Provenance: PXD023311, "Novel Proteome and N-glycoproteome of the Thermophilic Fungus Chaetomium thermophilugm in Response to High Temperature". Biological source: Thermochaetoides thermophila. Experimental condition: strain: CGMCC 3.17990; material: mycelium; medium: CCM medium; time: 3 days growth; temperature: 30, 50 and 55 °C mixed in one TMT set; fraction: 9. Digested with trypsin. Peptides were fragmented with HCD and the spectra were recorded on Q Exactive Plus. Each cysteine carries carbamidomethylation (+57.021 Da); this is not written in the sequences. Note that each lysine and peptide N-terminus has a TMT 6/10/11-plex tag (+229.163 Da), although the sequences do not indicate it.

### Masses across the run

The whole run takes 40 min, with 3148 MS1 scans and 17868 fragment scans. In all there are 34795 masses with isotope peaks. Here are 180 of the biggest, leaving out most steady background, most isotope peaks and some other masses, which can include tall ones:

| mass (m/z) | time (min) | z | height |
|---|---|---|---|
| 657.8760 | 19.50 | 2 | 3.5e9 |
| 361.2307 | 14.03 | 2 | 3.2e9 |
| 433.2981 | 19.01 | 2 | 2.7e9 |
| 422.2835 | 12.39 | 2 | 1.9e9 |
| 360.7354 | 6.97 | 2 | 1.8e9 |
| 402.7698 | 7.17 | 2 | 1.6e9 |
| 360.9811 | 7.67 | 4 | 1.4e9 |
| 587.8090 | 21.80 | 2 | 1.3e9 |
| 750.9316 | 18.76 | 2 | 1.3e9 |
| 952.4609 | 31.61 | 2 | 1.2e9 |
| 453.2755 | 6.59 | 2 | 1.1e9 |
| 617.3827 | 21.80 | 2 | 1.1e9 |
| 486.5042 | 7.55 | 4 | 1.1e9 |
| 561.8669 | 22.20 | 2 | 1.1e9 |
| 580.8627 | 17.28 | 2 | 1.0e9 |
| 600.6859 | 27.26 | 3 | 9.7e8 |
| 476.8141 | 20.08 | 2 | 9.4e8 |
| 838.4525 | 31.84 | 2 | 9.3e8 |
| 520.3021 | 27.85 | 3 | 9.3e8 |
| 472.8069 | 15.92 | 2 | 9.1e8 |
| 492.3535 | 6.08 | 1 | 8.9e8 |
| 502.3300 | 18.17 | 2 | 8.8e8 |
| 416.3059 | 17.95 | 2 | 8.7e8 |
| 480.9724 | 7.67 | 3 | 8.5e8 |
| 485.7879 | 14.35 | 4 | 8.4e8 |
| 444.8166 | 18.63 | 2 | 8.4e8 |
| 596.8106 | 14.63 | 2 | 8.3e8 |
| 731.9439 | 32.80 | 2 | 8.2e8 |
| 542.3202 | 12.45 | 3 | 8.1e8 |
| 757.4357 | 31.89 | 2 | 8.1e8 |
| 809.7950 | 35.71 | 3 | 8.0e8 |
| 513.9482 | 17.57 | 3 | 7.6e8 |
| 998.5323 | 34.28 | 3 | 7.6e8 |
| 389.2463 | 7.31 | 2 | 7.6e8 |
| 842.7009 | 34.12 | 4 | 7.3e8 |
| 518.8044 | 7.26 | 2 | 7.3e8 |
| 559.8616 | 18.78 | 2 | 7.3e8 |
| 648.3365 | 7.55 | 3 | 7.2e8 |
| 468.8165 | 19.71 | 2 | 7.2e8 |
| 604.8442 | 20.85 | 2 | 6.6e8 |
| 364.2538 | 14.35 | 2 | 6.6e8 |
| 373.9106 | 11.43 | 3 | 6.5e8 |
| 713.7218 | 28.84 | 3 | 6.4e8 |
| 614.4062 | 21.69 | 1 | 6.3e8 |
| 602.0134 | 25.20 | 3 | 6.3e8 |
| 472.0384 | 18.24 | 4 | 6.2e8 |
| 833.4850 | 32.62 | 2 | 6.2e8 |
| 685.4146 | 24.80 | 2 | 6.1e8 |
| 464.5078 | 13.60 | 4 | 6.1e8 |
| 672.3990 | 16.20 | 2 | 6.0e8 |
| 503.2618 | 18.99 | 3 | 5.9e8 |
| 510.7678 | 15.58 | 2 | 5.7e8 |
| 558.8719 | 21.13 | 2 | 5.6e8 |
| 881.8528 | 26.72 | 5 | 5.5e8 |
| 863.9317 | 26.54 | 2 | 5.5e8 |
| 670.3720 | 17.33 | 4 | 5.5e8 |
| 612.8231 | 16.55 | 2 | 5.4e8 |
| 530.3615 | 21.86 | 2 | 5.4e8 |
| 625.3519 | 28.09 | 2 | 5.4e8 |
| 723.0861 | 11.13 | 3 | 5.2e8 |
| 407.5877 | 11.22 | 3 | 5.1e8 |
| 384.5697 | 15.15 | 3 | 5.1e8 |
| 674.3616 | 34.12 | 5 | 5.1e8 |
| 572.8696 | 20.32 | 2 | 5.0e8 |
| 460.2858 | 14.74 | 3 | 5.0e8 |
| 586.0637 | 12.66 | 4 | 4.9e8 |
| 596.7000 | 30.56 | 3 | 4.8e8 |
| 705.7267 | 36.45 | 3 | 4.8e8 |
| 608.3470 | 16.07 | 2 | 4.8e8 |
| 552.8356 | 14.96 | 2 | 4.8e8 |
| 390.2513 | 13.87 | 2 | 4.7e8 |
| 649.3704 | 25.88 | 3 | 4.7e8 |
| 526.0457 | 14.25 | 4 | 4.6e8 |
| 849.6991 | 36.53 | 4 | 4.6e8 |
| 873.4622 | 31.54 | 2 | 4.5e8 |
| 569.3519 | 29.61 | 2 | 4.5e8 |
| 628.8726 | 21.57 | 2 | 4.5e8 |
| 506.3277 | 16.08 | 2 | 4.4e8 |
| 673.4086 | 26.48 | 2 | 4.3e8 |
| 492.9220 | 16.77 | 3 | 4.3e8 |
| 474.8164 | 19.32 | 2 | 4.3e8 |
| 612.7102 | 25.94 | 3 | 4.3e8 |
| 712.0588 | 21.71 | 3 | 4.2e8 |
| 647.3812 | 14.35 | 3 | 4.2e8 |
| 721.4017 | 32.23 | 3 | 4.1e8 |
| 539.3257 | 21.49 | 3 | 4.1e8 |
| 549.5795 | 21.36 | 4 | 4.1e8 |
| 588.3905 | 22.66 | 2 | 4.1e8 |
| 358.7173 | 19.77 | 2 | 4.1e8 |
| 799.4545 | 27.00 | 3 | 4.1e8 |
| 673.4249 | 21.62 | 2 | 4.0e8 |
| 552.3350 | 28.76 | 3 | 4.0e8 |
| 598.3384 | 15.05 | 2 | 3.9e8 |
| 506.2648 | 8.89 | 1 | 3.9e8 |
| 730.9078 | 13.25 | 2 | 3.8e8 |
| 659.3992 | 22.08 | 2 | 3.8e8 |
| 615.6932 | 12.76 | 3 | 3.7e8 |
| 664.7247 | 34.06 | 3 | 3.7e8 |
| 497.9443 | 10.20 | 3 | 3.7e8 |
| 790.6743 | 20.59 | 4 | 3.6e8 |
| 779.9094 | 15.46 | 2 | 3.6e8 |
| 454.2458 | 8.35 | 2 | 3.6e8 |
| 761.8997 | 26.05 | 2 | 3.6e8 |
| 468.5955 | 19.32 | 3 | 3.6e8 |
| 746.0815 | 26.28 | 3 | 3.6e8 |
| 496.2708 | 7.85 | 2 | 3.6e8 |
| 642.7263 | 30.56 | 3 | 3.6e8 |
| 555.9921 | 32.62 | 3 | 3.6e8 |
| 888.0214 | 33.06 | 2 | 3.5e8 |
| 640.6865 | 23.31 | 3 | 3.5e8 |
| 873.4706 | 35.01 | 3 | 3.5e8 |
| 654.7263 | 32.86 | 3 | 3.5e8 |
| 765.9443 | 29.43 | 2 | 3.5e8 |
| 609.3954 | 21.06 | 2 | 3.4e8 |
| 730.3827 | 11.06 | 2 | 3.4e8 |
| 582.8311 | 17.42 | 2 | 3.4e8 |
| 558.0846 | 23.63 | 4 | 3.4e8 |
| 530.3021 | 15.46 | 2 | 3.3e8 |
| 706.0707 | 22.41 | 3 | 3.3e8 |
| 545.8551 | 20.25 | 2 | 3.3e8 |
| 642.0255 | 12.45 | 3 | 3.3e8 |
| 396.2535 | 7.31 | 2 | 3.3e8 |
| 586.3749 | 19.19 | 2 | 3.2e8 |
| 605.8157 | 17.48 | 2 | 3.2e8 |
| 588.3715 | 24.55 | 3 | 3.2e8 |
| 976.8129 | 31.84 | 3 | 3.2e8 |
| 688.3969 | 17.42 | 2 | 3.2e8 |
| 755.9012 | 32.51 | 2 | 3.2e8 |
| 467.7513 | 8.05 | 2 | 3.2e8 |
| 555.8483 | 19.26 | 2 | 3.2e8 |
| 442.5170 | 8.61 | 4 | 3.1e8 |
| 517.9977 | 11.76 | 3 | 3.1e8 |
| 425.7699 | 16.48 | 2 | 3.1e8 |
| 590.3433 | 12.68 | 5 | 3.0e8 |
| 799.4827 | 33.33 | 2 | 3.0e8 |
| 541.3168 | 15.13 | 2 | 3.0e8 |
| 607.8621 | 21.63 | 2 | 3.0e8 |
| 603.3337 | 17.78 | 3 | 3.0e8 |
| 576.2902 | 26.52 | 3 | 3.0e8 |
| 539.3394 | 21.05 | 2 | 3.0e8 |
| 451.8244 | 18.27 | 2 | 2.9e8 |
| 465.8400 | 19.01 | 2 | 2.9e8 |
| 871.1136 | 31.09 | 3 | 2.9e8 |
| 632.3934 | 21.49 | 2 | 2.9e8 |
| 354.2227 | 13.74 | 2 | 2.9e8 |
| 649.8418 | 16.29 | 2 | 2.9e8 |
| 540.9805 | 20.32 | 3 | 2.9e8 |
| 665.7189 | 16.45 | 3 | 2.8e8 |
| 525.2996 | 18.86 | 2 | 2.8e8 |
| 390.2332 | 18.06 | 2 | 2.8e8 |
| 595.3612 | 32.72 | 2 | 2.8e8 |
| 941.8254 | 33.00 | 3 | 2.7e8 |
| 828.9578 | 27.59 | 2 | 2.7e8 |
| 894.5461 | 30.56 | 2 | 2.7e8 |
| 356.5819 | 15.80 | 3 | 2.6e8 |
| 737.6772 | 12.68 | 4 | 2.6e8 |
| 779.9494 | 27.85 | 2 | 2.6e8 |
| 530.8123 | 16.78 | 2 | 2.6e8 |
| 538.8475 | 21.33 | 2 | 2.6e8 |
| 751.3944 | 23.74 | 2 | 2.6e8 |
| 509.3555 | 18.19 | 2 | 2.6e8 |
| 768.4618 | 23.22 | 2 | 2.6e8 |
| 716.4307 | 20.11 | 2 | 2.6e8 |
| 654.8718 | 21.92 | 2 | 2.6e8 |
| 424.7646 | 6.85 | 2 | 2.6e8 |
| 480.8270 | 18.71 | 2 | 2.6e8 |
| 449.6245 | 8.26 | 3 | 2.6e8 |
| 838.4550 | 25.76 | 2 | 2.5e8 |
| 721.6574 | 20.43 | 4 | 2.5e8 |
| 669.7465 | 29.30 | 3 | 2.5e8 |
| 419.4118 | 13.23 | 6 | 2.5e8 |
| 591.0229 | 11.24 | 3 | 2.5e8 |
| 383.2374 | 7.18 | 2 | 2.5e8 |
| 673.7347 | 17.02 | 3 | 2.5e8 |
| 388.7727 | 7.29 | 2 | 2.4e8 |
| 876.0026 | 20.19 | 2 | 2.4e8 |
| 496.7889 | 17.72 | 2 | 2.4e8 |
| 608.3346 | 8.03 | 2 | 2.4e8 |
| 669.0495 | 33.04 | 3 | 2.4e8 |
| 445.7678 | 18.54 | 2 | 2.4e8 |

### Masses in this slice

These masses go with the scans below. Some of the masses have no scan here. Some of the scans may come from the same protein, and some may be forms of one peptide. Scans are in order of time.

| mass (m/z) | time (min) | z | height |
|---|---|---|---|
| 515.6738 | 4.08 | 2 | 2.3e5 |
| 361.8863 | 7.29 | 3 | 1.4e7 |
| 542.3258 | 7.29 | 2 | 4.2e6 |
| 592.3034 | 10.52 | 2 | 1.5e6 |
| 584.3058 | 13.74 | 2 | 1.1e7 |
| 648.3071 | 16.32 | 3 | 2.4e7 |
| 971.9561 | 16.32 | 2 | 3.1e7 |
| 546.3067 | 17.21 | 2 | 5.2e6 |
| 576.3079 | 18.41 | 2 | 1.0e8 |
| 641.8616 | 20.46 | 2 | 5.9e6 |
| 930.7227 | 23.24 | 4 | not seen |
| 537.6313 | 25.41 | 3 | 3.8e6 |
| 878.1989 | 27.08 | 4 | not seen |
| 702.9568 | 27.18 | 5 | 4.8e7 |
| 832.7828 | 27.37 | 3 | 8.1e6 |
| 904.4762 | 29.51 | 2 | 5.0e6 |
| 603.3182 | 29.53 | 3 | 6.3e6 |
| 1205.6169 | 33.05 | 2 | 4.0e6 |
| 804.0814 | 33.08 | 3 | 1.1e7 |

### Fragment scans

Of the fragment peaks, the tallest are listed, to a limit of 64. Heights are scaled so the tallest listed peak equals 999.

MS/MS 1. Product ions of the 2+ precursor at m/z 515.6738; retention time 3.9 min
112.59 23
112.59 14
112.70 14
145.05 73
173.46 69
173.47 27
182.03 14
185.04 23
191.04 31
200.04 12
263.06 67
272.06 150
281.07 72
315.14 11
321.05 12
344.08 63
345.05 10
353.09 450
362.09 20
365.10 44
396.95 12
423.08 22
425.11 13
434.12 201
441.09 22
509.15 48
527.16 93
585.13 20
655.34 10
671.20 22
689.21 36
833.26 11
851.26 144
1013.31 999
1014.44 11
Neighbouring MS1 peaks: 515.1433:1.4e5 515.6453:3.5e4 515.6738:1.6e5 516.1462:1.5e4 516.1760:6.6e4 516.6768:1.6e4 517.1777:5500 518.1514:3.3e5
First choice: none found

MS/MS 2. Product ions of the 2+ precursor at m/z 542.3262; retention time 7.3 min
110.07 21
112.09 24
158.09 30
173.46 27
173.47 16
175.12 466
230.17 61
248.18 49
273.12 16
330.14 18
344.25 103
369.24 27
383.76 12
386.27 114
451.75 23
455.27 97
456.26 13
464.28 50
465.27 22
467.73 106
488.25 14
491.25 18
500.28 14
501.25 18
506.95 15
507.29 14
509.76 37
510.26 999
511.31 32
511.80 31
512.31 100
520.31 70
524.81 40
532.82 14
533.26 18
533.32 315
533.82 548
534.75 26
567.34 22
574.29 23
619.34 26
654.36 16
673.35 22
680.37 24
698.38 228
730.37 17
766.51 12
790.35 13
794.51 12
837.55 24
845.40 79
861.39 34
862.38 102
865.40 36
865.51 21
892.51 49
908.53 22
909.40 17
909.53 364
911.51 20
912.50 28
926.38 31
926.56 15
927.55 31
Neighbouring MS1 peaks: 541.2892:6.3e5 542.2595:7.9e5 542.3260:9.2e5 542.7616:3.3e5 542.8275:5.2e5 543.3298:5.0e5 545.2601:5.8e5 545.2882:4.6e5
First choice: RPTPIDR
Confidence: favoured, 75%
Next best: anything else (outside chance, 25%)
Source protein: Amine oxidase (CTHT_0016800, G0S2D0, Chaetomium thermophilum), if the peptide is right
Peak identities: 533.82 (p-NH3(2+)), 175.12 (y1), 909.53 (b6), 533.32 (p-H2O(2+)), 698.38 (y6), 386.27 (b1), 455.27 (b6(2+)), 230.17 (tag ion), 892.51 (b6-NH3), 158.09 (y1-NH3), 680.37 (y6-H2O), 112.09 (imm(R-NH3)), 567.34 (b3-NH3), 273.12 (y2-NH3), 500.28 (y4), 794.51 (b5), 766.51 (a5)

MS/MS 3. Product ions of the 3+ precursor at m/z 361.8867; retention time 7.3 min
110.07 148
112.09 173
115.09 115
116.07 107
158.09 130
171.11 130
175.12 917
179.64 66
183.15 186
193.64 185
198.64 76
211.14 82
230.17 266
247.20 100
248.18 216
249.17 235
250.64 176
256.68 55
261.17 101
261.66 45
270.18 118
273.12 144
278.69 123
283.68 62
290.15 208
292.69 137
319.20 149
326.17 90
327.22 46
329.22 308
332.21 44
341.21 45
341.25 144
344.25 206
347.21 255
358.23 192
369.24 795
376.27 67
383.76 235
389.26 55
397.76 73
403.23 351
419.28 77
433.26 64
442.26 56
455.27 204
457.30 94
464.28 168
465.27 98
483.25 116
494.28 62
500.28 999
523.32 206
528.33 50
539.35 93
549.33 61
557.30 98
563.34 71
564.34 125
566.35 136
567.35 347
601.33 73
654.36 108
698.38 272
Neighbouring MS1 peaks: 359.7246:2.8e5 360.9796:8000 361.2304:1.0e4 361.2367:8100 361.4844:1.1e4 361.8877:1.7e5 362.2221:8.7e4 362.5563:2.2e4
First choice: RPTPIDR
Confidence: secure, 99%
Next best: none found
Source protein: Amine oxidase (CTHT_0016800, G0S2D0, Chaetomium thermophilum)
Peak identities: 500.28 (y4), 175.12 (y1), 403.23 (y3), 567.35 (b3-NH3), 698.38 (y6), 230.17 (tag ion), 290.15 (y2), 455.27 (b6(2+)), 183.15 (internal PI-CO), 193.64 (b1(2+)), 250.64 (y4(2+)), 112.09 (imm(R-NH3)), 273.12 (y2-NH3), 292.69 (b3(2+)), 158.09 (y1-NH3), 483.25 (y4-NH3), 326.17 (internal PID), 211.14 (internal PI), 397.76 (b5(2+)), 601.33 (y5), 283.68 (b3-H2O(2+)), 341.21 (b4(2+)), 332.21 (b4-H2O(2+))

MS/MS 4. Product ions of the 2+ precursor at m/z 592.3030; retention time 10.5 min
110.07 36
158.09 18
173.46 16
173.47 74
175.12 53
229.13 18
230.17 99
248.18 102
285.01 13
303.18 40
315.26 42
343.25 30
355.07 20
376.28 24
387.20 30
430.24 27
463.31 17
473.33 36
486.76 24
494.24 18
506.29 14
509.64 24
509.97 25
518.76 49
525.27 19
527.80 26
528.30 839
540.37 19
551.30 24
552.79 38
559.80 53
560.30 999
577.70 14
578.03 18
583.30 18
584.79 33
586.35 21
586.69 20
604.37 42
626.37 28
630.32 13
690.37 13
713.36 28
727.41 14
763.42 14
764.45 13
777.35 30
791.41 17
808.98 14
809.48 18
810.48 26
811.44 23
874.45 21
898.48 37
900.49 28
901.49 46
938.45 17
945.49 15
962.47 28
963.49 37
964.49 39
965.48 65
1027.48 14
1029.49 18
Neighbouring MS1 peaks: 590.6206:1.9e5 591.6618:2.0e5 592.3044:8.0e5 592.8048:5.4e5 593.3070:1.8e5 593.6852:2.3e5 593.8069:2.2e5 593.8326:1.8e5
First choice: LM(+15.99)AETM(+15.99)AR
Confidence: probable, 90%
Next best: none found
Source protein: methylcrotonoyl-CoA carboxylase (CTHT_0013320, G0S1E6, Chaetomium thermophilum)
Peak identities: 560.30 (p-CH4SO(2+)), 230.17 (tag ion), 175.12 (y1), 315.26 (a1), 343.25 (b1), 777.35 (y7-CH4SO), 626.37 (b4-CH4SO), 430.24 (y4-CH4SO), 874.45 (b6-CH4SO), 494.24 (y4), 229.13 (y2-NH3), 158.09 (y1-NH3), 583.30 (p-H2O(2+)), 938.45 (b6), 791.41 (b5), 945.49 (b7-CH4SO), 763.42 (a5), 727.41 (b5-CH4SO), 630.32 (y6-CH4SO), 690.37 (b4)

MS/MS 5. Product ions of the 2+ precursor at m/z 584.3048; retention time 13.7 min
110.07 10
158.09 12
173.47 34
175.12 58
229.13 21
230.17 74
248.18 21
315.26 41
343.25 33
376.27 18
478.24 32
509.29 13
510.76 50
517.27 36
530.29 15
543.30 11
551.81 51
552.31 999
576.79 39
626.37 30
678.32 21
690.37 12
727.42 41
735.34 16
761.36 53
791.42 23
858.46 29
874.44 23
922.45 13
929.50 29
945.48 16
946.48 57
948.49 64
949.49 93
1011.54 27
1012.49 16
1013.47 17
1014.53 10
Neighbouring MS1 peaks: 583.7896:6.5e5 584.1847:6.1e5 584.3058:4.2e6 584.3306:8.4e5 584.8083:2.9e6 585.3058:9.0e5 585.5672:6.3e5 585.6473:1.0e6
Relative to scan 4, this peptide measures about 16.00 Da lighter. The peaks in common include scan 4's b1, b4, b5 and y1. Shifted by that mass: scan 4's b6 to 922.45, y4 to 478.24.
First choice: LM(+15.99)AETMAR
Confidence: probable, 90%
Next best: none found
Source protein: methylcrotonoyl-CoA carboxylase (CTHT_0013320, G0S1E6, Chaetomium thermophilum)
Peak identities: 552.31 (p-CH4SO(2+)), 230.17 (tag ion), 175.12 (y1), 761.36 (y7-CH4SO), 315.26 (a1), 727.42 (b5-CH4SO), 343.25 (b1), 478.24 (y4), 626.37 (b4-CH4SO), 929.50 (b7-CH4SO), 858.46 (b6-CH4SO), 791.42 (b5), 229.13 (y2-NH3), 678.32 (y6), 922.45 (b6), 690.37 (b4), 158.09 (y1-NH3)

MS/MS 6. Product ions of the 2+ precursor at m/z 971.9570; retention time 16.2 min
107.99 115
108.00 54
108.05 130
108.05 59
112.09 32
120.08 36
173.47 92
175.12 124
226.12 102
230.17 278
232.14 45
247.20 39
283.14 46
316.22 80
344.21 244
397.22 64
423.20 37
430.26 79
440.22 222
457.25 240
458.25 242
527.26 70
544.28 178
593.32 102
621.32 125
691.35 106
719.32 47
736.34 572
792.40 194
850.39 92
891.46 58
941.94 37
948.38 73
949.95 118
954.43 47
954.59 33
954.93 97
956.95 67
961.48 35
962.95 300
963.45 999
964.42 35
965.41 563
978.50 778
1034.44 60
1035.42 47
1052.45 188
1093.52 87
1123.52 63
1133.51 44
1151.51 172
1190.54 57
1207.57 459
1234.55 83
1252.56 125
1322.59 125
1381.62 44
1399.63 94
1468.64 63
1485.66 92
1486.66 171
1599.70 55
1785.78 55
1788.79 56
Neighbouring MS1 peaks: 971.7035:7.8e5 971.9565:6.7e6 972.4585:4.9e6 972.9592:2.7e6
First choice: NNYDNDSVTFSPQGR
Confidence: secure, 99%
Next best: none found
Source protein: Proteasome subunit alpha type (CTHT_0028210, G0S7I0, Chaetomium thermophilum)
Peak identities: 963.45 (p-NH3(2+)), 978.50 (y9), 736.34 (b4), 965.41 (b6), 1207.57 (y11), 962.95 (p-H2O(2+)), 230.17 (tag ion), 344.21 (b1), 458.25 (b2), 457.25 (y4), 440.22 (y4-NH3), 792.40 (y7), 1052.45 (b7), 544.28 (y5), 1151.51 (b8), 1486.66 (b11), 621.32 (b3), 1252.56 (b9), 1322.59 (y12), 175.12 (y1), 691.35 (y6), 593.32 (a3), 226.12 (internal PQ), 1399.63 (b10), 1485.66 (y13), 850.39 (b5), 1093.52 (y10), 1234.55 (b9-H2O), 316.22 (a1), 430.26 (a2), 948.38 (b6-NH3), 527.26 (y5-NH3), 1123.52 (a8), 1468.64 (b11-H2O), 1034.44 (b7-H2O), 891.46 (y8), 1190.54 (y11-NH3), 1599.70 (y14), 1035.42 (b7-NH3), 719.32 (b4-NH3), 283.14 (internal PQG), 232.14 (y2), 1381.62 (b10-H2O), 1133.51 (b8-H2O), 120.08 (imm(F)), 112.09 (imm(R-NH3))

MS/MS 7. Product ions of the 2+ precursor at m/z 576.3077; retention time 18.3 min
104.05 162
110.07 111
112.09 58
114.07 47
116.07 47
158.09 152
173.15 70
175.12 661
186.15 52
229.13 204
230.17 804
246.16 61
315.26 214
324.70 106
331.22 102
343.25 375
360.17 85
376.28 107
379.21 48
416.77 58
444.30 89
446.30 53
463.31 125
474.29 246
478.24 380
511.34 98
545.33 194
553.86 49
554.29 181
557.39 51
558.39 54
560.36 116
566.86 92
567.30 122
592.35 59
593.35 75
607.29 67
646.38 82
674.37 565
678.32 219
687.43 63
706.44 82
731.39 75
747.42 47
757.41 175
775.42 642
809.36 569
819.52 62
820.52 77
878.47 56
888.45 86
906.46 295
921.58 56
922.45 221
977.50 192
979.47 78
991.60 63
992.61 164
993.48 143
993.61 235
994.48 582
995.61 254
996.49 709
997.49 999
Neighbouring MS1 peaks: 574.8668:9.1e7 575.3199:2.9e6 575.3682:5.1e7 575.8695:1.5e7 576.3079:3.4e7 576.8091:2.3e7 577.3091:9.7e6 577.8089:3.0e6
Relative to scan 5, the neutral mass is about 15.99 Da lighter. Recurring here: that scan's b1, y1, y4 and y6. Moved by the same mass: that scan's b4 to 674.37, b5 to 775.42, b6 to 906.46.
First choice: LMAETMAR
Confidence: secure, 99%
Next best: none found
Source protein: methylcrotonoyl-CoA carboxylase (CTHT_0013320, G0S1E6, Chaetomium thermophilum)
Peak identities: 230.17 (tag ion), 175.12 (y1), 775.42 (b5), 809.36 (y7), 674.37 (b4), 478.24 (y4), 343.25 (b1), 906.46 (b6), 474.29 (b2), 678.32 (y6), 315.26 (a1), 229.13 (y2-NH3), 545.33 (b3), 977.50 (b7), 757.41 (b5-H2O), 104.05 (imm(M)), 158.09 (y1-NH3), 567.30 (p-H2O(2+)), 888.45 (b6-H2O), 360.17 (y3-NH3), 646.38 (a4), 607.29 (y5), 246.16 (y2), 112.09 (imm(R-NH3)), 878.47 (a6), 446.30 (a2), 747.42 (a5)

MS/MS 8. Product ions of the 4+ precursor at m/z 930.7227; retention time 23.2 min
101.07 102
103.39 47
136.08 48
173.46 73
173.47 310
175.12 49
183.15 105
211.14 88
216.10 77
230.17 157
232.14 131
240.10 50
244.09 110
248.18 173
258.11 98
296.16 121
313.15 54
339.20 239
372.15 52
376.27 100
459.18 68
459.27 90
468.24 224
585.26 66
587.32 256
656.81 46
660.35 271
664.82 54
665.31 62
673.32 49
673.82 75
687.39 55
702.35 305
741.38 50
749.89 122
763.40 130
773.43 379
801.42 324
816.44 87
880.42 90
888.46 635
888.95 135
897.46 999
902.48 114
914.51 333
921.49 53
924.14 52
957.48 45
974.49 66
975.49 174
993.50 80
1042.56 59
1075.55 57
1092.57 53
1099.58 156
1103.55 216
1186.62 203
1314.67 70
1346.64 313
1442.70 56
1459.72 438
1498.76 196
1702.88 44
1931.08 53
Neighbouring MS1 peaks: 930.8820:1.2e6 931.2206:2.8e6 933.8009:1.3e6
First choice: SQSQLDSQQDLPIQEPPTPSQSGQLVDQNIGR
Confidence: secure, 99%
Next best: none found
Source protein: non-specific serine/threonine protein kinase (CTHT_0073340, G0SHT9, Chaetomium thermophilum)
Peak identities: 897.46 (y17(2+)), 888.46 (b6), 1459.72 (b11), 773.43 (b5), 914.51 (y8), 801.42 (y7), 1346.64 (b10), 702.35 (y6), 660.35 (b4), 587.32 (y5), 339.20 (internal PIQ), 468.24 (internal PIQE), 1103.55 (b8), 1186.62 (y11), 1498.76 (y14), 975.49 (b7), 230.17 (tag ion), 1099.58 (y10), 888.95 (y17-NH3(2+)), 232.14 (y2), 749.89 (y14(2+)), 296.16 (internal PPT), 244.09 (internal QD), 183.15 (internal LP-CO), 101.07 (imm(Q)), 258.11 (internal QE), 459.27 (y4), 211.14 (internal LP), 216.10 (internal QS), 1314.67 (y12), 459.18 (internal DSQQ), 585.26 (internal PSQSGQ), 1042.56 (y9), 1075.55 (a8), 1442.70 (b11-NH3), 313.15 (internal PSQ), 372.15 (internal QQD), 240.10 (internal QE-H2O), 175.12 (y1), 957.48 (b7-H2O)

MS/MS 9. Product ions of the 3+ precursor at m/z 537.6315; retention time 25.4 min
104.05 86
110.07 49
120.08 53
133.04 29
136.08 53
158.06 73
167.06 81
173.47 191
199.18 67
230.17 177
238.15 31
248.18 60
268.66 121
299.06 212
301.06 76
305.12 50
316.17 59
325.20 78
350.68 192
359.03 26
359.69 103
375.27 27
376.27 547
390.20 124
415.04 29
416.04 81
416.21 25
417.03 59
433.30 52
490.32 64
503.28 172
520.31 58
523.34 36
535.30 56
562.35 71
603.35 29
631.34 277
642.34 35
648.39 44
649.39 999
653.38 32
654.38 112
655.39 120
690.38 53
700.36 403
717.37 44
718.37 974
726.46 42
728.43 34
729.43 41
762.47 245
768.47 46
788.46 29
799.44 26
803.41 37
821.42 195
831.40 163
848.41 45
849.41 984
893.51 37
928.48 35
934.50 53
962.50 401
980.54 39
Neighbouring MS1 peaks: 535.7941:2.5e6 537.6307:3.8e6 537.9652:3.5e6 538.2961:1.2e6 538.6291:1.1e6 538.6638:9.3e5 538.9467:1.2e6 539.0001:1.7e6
First choice: CLQSMIICK
Confidence: secure, 99%
Next best: none found
Source protein: Uncharacterized protein (CTHT_0062300, G0SE38, Chaetomium thermophilum)
Peak identities: 649.39 (y3), 849.41 (b5), 718.37 (b4), 376.27 (y1), 700.36 (b4-H2O), 962.50 (b6), 631.34 (b3), 762.47 (y4), 821.42 (a5), 230.17 (tag ion), 503.28 (b2), 831.40 (b5-H2O), 390.20 (b1), 268.66 (y2(2+)), 104.05 (imm(M)), 325.20 (y3(2+)), 690.38 (a4), 934.50 (a6), 980.54 (y6), 893.51 (y5), 133.04 (imm(C(cam))), 603.35 (a3)

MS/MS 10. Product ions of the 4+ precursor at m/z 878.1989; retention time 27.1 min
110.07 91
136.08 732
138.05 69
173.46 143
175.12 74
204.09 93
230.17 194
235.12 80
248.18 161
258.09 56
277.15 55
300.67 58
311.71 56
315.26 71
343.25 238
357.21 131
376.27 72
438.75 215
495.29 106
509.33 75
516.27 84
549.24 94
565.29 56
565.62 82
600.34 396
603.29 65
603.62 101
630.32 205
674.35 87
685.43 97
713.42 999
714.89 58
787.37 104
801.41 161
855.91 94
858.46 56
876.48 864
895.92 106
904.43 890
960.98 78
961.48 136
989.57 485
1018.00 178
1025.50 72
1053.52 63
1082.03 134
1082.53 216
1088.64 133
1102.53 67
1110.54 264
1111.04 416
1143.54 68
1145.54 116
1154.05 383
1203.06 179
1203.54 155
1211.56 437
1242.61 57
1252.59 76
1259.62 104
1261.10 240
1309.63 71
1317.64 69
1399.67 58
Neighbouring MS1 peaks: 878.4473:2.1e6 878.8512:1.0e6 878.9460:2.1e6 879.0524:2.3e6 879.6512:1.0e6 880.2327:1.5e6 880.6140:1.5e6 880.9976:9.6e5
First choice: LPCIYLVDSGGANLPHQADVFPDREHFGR
Confidence: probable, 90%
Next best: none found
Source protein: methylcrotonoyl-CoA carboxylase (CTHT_0013320, G0S1E6, Chaetomium thermophilum)
Peak identities: 713.42 (b4), 904.43 (y15(2+)), 876.48 (b5), 136.08 (imm(Y)), 989.57 (b6), 1211.56 (y22(2+)), 1111.04 (y20(2+) isotope), 600.34 (b3), 1154.05 (y21(2+)), 1110.54 (y20(2+)), 1261.10 (y23(2+)), 343.25 (b1), 1082.53 (y19(2+) isotope), 630.32 (y10(2+)), 230.17 (tag ion), 1203.06 (y22-NH3(2+)), 1018.00 (y17(2+)), 801.41 (y6), 961.48 (y16(2+) isotope), 1082.03 (y19(2+)), 1088.64 (b7), 1145.54 (y21-NH3(2+)), 895.92 (y15-NH3(2+)), 787.37 (y13(2+)), 1259.62 (y10), 603.62 (y15(3+) isotope), 685.43 (a4), 549.24 (internal PHQAD), 855.91 (y14(2+)), 110.07 (imm(H)), 516.27 (y4), 235.12 (internal PH), 960.98 (y16(2+)), 1252.59 (y23-NH3(2+)), 175.12 (y1), 315.26 (a1), 1317.64 (y24(2+)), 603.29 (y15(3+)), 1053.52 (y18(2+)), 1242.61 (y10-NH3), 258.09 (internal PC), 277.15 (internal IY)

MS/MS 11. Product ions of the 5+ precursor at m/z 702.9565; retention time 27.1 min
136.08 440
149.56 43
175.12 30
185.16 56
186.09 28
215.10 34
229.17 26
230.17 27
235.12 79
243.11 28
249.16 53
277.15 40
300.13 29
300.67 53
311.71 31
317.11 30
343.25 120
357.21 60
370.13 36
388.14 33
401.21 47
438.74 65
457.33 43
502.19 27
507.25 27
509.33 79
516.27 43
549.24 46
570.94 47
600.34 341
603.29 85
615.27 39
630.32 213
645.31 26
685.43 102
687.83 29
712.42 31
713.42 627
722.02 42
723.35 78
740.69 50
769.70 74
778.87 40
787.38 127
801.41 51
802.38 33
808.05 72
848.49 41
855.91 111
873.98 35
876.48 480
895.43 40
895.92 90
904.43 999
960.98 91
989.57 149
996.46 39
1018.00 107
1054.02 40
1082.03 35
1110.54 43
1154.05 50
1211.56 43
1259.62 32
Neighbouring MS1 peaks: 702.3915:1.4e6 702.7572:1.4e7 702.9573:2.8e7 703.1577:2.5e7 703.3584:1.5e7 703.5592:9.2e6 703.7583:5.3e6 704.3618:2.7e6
First choice: LPCIYLVDSGGANLPHQADVFPDREHFGR via the M+1 peak
Confidence: secure, 99%
Next best: none found
Source protein: methylcrotonoyl-CoA carboxylase (CTHT_0013320, G0S1E6, Chaetomium thermophilum)
Peak identities: 904.43 (y15(2+)), 713.42 (b4), 876.48 (b5), 136.08 (imm(Y)), 600.34 (b3), 630.32 (y10(2+)), 989.57 (b6), 787.38 (y13(2+)), 343.25 (b1), 855.91 (y14(2+)), 1018.00 (y17(2+)), 685.43 (a4), 960.98 (y16(2+)), 895.92 (y15-NH3(2+)), 603.29 (y15(3+)), 235.12 (internal PH), 723.35 (y12(2+)), 769.70 (y21(3+)), 808.05 (y22(3+)), 249.16 (internal IY-CO), 801.41 (y6), 1154.05 (y21(2+)), 740.69 (y20(3+)), 570.94 (y14(3+)), 401.21 (y6(2+)), 549.24 (internal PHQAD), 1110.54 (y20(2+)), 1211.56 (y22(2+)), 516.27 (y4), 848.49 (a5), 778.87 (y13-NH3(2+)), 277.15 (internal IY), 895.43 (y15-H2O(2+)), 996.46 (y8-NH3), 1082.03 (y19(2+)), 215.10 (internal VD), 1259.62 (y10), 175.12 (y1), 317.11 (internal DSGG), 300.13 (internal GGAN), 687.83 (y11(2+)), 243.11 (internal GAN), 186.09 (internal AN), 230.17 (tag ion), 507.25 (y8(2+)), 645.31 (y5)

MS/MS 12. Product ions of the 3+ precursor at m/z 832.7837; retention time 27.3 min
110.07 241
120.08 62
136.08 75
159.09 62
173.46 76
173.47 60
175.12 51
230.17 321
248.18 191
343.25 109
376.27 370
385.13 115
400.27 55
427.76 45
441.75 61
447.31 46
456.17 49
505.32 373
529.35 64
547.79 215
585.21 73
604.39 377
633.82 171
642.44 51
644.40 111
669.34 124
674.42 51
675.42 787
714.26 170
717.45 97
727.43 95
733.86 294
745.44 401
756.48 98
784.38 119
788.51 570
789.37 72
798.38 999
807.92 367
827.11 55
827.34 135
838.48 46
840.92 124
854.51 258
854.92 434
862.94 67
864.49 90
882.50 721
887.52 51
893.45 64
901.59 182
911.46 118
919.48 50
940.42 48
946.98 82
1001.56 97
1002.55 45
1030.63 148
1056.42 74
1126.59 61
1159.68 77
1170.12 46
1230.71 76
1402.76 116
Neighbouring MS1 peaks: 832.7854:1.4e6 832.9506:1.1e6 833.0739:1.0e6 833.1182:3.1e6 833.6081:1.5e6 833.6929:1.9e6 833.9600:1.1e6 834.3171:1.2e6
First choice: LGPFTHPN(+0.98)GDAEEIIAVEK
Confidence: secure, 98%
Next best: none found
Source protein: Amine oxidase (CTHT_0016800, G0S2D0, Chaetomium thermophilum)
Peak identities: 798.38 (b13(2+)), 675.42 (y4), 882.50 (b6), 788.51 (y5), 854.92 (b14(2+)), 745.44 (b5), 604.39 (y3), 505.32 (y2), 376.27 (y1), 807.92 (y13(2+)), 230.17 (tag ion), 733.86 (b12(2+)), 854.51 (a6), 110.07 (imm(H)), 547.79 (b8(2+)), 901.59 (y6), 633.82 (b10(2+)), 1030.63 (y7), 669.34 (b11(2+)), 911.46 (b15(2+)), 1402.76 (y11), 385.13 (internal PN(+0.98)GD), 644.40 (b4), 343.25 (b1), 717.45 (a5), 727.43 (b5-H2O), 864.49 (b6-H2O), 946.98 (b16(2+)), 1159.68 (y8), 1230.71 (y9), 585.21 (internal PN(+0.98)GDAE), 789.37 (b13-H2O(2+)), 120.08 (imm(F)), 441.75 (b6(2+)), 827.11 (p-NH3(3+)), 400.27 (b2), 456.17 (internal PN(+0.98)GDA)

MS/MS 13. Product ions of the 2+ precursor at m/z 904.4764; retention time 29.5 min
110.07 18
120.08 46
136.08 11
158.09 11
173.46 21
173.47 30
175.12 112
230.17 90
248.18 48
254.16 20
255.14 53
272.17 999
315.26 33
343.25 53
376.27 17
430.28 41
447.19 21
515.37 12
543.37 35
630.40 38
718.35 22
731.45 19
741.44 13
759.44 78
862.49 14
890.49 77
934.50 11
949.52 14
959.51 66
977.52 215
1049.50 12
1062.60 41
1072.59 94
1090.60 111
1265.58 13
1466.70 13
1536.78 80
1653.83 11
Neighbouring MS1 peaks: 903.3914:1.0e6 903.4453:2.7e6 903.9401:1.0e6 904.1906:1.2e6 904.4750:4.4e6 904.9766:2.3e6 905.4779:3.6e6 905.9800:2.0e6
First choice: LSLSEMSIPYADPR
Confidence: secure, 99%
Next best: none found
Source protein: Amine oxidase (CTHT_0016800, G0S2D0, Chaetomium thermophilum)
Peak identities: 272.17 (y2), 977.52 (b7), 175.12 (y1), 1090.60 (b8), 1072.59 (b8-H2O), 230.17 (tag ion), 1536.78 (b12), 759.44 (b5), 890.49 (b6), 959.51 (b7-H2O), 255.14 (y2-NH3), 343.25 (b1), 1062.60 (a8), 430.28 (b2), 630.40 (b4), 543.37 (b3), 315.26 (a1), 718.35 (y6), 447.19 (internal PYAD), 254.16 (y2-H2O), 731.45 (a5), 862.49 (a6), 949.52 (a7), 1265.58 (y11), 741.44 (b5-H2O), 1049.50 (y9), 515.37 (a3), 136.08 (imm(Y)), 158.09 (y1-NH3)

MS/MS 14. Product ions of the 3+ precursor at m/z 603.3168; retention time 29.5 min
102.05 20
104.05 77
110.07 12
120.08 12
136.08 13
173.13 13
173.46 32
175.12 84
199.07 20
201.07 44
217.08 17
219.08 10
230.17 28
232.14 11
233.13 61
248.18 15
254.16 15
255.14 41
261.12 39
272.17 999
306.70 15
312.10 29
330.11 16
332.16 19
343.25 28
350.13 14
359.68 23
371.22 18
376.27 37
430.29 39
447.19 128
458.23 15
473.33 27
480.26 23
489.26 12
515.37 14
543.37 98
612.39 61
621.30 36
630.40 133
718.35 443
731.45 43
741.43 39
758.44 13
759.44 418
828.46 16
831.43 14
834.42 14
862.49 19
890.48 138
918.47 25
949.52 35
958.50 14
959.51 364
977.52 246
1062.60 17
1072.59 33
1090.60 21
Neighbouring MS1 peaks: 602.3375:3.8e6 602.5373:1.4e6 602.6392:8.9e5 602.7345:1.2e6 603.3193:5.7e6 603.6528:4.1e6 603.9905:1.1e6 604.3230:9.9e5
The same neutral mass as scan 13, at another charge and at about the same time. Recurring here: that scan's b4, b5, b6, b7, b8, y1, y2 and y6.
First choice: LSLSEMSIPYADPR
Confidence: secure, 99%
Next best: none found
Source protein: Amine oxidase (CTHT_0016800, G0S2D0, Chaetomium thermophilum)
Peak identities: 272.17 (y2), 718.35 (y6), 759.44 (b5), 959.51 (b7-H2O), 977.52 (b7), 890.48 (b6), 630.40 (b4), 447.19 (internal PYAD), 543.37 (b3), 175.12 (y1), 104.05 (imm(M)), 233.13 (internal PY-CO), 612.39 (b4-H2O), 201.07 (internal MS-H2O), 731.45 (a5), 255.14 (y2-NH3), 430.29 (b2), 741.43 (b5-H2O), 261.12 (internal PY), 621.30 (y5), 949.52 (a7), 1072.59 (b8-H2O), 230.17 (tag ion), 343.25 (b1), 918.47 (y8), 359.68 (y6(2+)), 1090.60 (b8), 102.05 (imm(E)), 199.07 (internal SE-H2O), 332.16 (internal PYA), 862.49 (a6), 1062.60 (a8), 217.08 (internal SE), 254.16 (y2-H2O), 458.23 (y4), 831.43 (y7), 350.13 (internal YAD), 515.37 (a3), 136.08 (imm(Y)), 219.08 (internal MS)

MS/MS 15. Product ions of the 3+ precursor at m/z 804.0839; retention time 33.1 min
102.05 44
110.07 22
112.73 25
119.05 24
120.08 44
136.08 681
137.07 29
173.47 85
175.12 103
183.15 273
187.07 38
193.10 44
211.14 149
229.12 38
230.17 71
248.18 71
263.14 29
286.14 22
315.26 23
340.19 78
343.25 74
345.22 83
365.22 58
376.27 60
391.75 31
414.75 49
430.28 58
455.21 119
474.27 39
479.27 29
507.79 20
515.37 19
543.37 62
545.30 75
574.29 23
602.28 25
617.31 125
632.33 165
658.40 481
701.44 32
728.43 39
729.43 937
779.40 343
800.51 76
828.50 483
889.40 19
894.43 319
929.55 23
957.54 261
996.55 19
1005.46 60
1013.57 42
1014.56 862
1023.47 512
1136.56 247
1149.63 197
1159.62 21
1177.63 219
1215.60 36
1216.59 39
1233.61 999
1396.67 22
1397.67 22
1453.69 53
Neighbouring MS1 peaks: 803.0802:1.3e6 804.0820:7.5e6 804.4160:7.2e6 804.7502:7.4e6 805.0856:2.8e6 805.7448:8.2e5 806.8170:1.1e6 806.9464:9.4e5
First choice: LSIN(+0.98)AVEGYPLEDFSAEAVR
Confidence: secure, 99%
Next best: none found
Source protein: ATP synthase subunit delta, mitochondrial (CTHT_0024170, G0S5B0, Chaetomium thermophilum)
Peak identities: 1233.61 (y11), 729.43 (b5), 1014.56 (b8), 136.08 (imm(Y)), 1023.47 (y9), 828.50 (b6), 658.40 (b4), 779.40 (y7), 894.43 (y8), 183.15 (internal PL-CO), 957.54 (b7), 1136.56 (y10), 1177.63 (b9), 1149.63 (a9), 632.33 (y6), 211.14 (internal PL), 617.31 (y11(2+)), 455.21 (internal PLED), 175.12 (y1), 345.22 (y3), 340.19 (internal PLE), 800.51 (a6), 545.30 (y5), 343.25 (b1), 230.17 (tag ion), 543.37 (b3), 1005.46 (y9-H2O), 430.28 (b2), 1453.69 (y13), 120.08 (imm(F)), 102.05 (imm(E)), 474.27 (y4), 1216.59 (y11-NH3), 229.12 (internal IN(+0.98)), 187.07 (internal N(+0.98)A), 1215.60 (y11-H2O), 701.44 (a5), 602.28 (internal PLEDF), 315.26 (a1), 929.55 (a7), 1397.67 (y12 isotope), 286.14 (internal N(+0.98)AV), 1396.67 (y12), 1159.62 (b9-H2O), 515.37 (a3), 996.55 (b8-H2O)

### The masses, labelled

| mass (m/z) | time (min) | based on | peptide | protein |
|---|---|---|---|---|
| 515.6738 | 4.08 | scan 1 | unknown | - |
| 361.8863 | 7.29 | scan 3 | RPTPIDR | Amine oxidase (G0S2D0) |
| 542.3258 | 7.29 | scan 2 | RPTPIDR (uncertain) | Amine oxidase (G0S2D0), if the peptide is right |
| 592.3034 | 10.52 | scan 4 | LM(+15.99)AETM(+15.99)AR | methylcrotonoyl-CoA carboxylase (G0S1E6) |
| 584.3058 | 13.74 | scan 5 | LM(+15.99)AETMAR | methylcrotonoyl-CoA carboxylase (G0S1E6) |
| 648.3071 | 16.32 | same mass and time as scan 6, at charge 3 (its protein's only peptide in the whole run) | NNYDNDSVTFSPQGR | Proteasome subunit alpha type (G0S7I0) (rests on one peptide) |
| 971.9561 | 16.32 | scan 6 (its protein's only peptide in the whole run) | NNYDNDSVTFSPQGR | Proteasome subunit alpha type (G0S7I0) (rests on one peptide) |
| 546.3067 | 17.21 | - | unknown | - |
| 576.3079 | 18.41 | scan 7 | LMAETMAR | methylcrotonoyl-CoA carboxylase (G0S1E6) |
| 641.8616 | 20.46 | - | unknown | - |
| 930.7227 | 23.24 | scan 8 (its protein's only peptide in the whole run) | SQSQLDSQQDLPIQEPPTPSQSGQLVDQNIGR | non-specific serine/threonine protein kinase (G0SHT9) (rests on one peptide) |
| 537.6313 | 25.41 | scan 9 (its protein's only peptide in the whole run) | CLQSMIICK | Uncharacterized protein (G0SE38) (rests on one peptide) |
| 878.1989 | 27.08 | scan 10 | LPCIYLVDSGGANLPHQADVFPDREHFGR | methylcrotonoyl-CoA carboxylase (G0S1E6) |
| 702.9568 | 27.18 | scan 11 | LPCIYLVDSGGANLPHQADVFPDREHFGR via the M+1 peak | methylcrotonoyl-CoA carboxylase (G0S1E6) |
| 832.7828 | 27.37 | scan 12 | LGPFTHPN(+0.98)GDAEEIIAVEK | Amine oxidase (G0S2D0) |
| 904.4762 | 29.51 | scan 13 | LSLSEMSIPYADPR | Amine oxidase (G0S2D0) |
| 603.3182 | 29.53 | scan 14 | LSLSEMSIPYADPR | Amine oxidase (G0S2D0) |
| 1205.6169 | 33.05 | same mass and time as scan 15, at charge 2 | LSIN(+0.98)AVEGYPLEDFSAEAVR | ATP synthase subunit delta, mitochondrial (G0S5B0) |
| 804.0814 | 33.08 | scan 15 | LSIN(+0.98)AVEGYPLEDFSAEAVR | ATP synthase subunit delta, mitochondrial (G0S5B0) |

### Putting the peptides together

- Scans 3, 12, 13 and 14: 3 peptides of Amine oxidase (CTHT_0016800, G0S2D0, Chaetomium thermophilum). These scans cover residues 81-87, 119-137 and 318-331 of its 1164 residues. Scan 2 may belong here too.
- Scans 4, 5, 7, 10 and 11: 2 peptides of methylcrotonoyl-CoA carboxylase (CTHT_0013320, G0S1E6, Chaetomium thermophilum). These scans cover residues 107-114 and 224-252 of its 613 residues.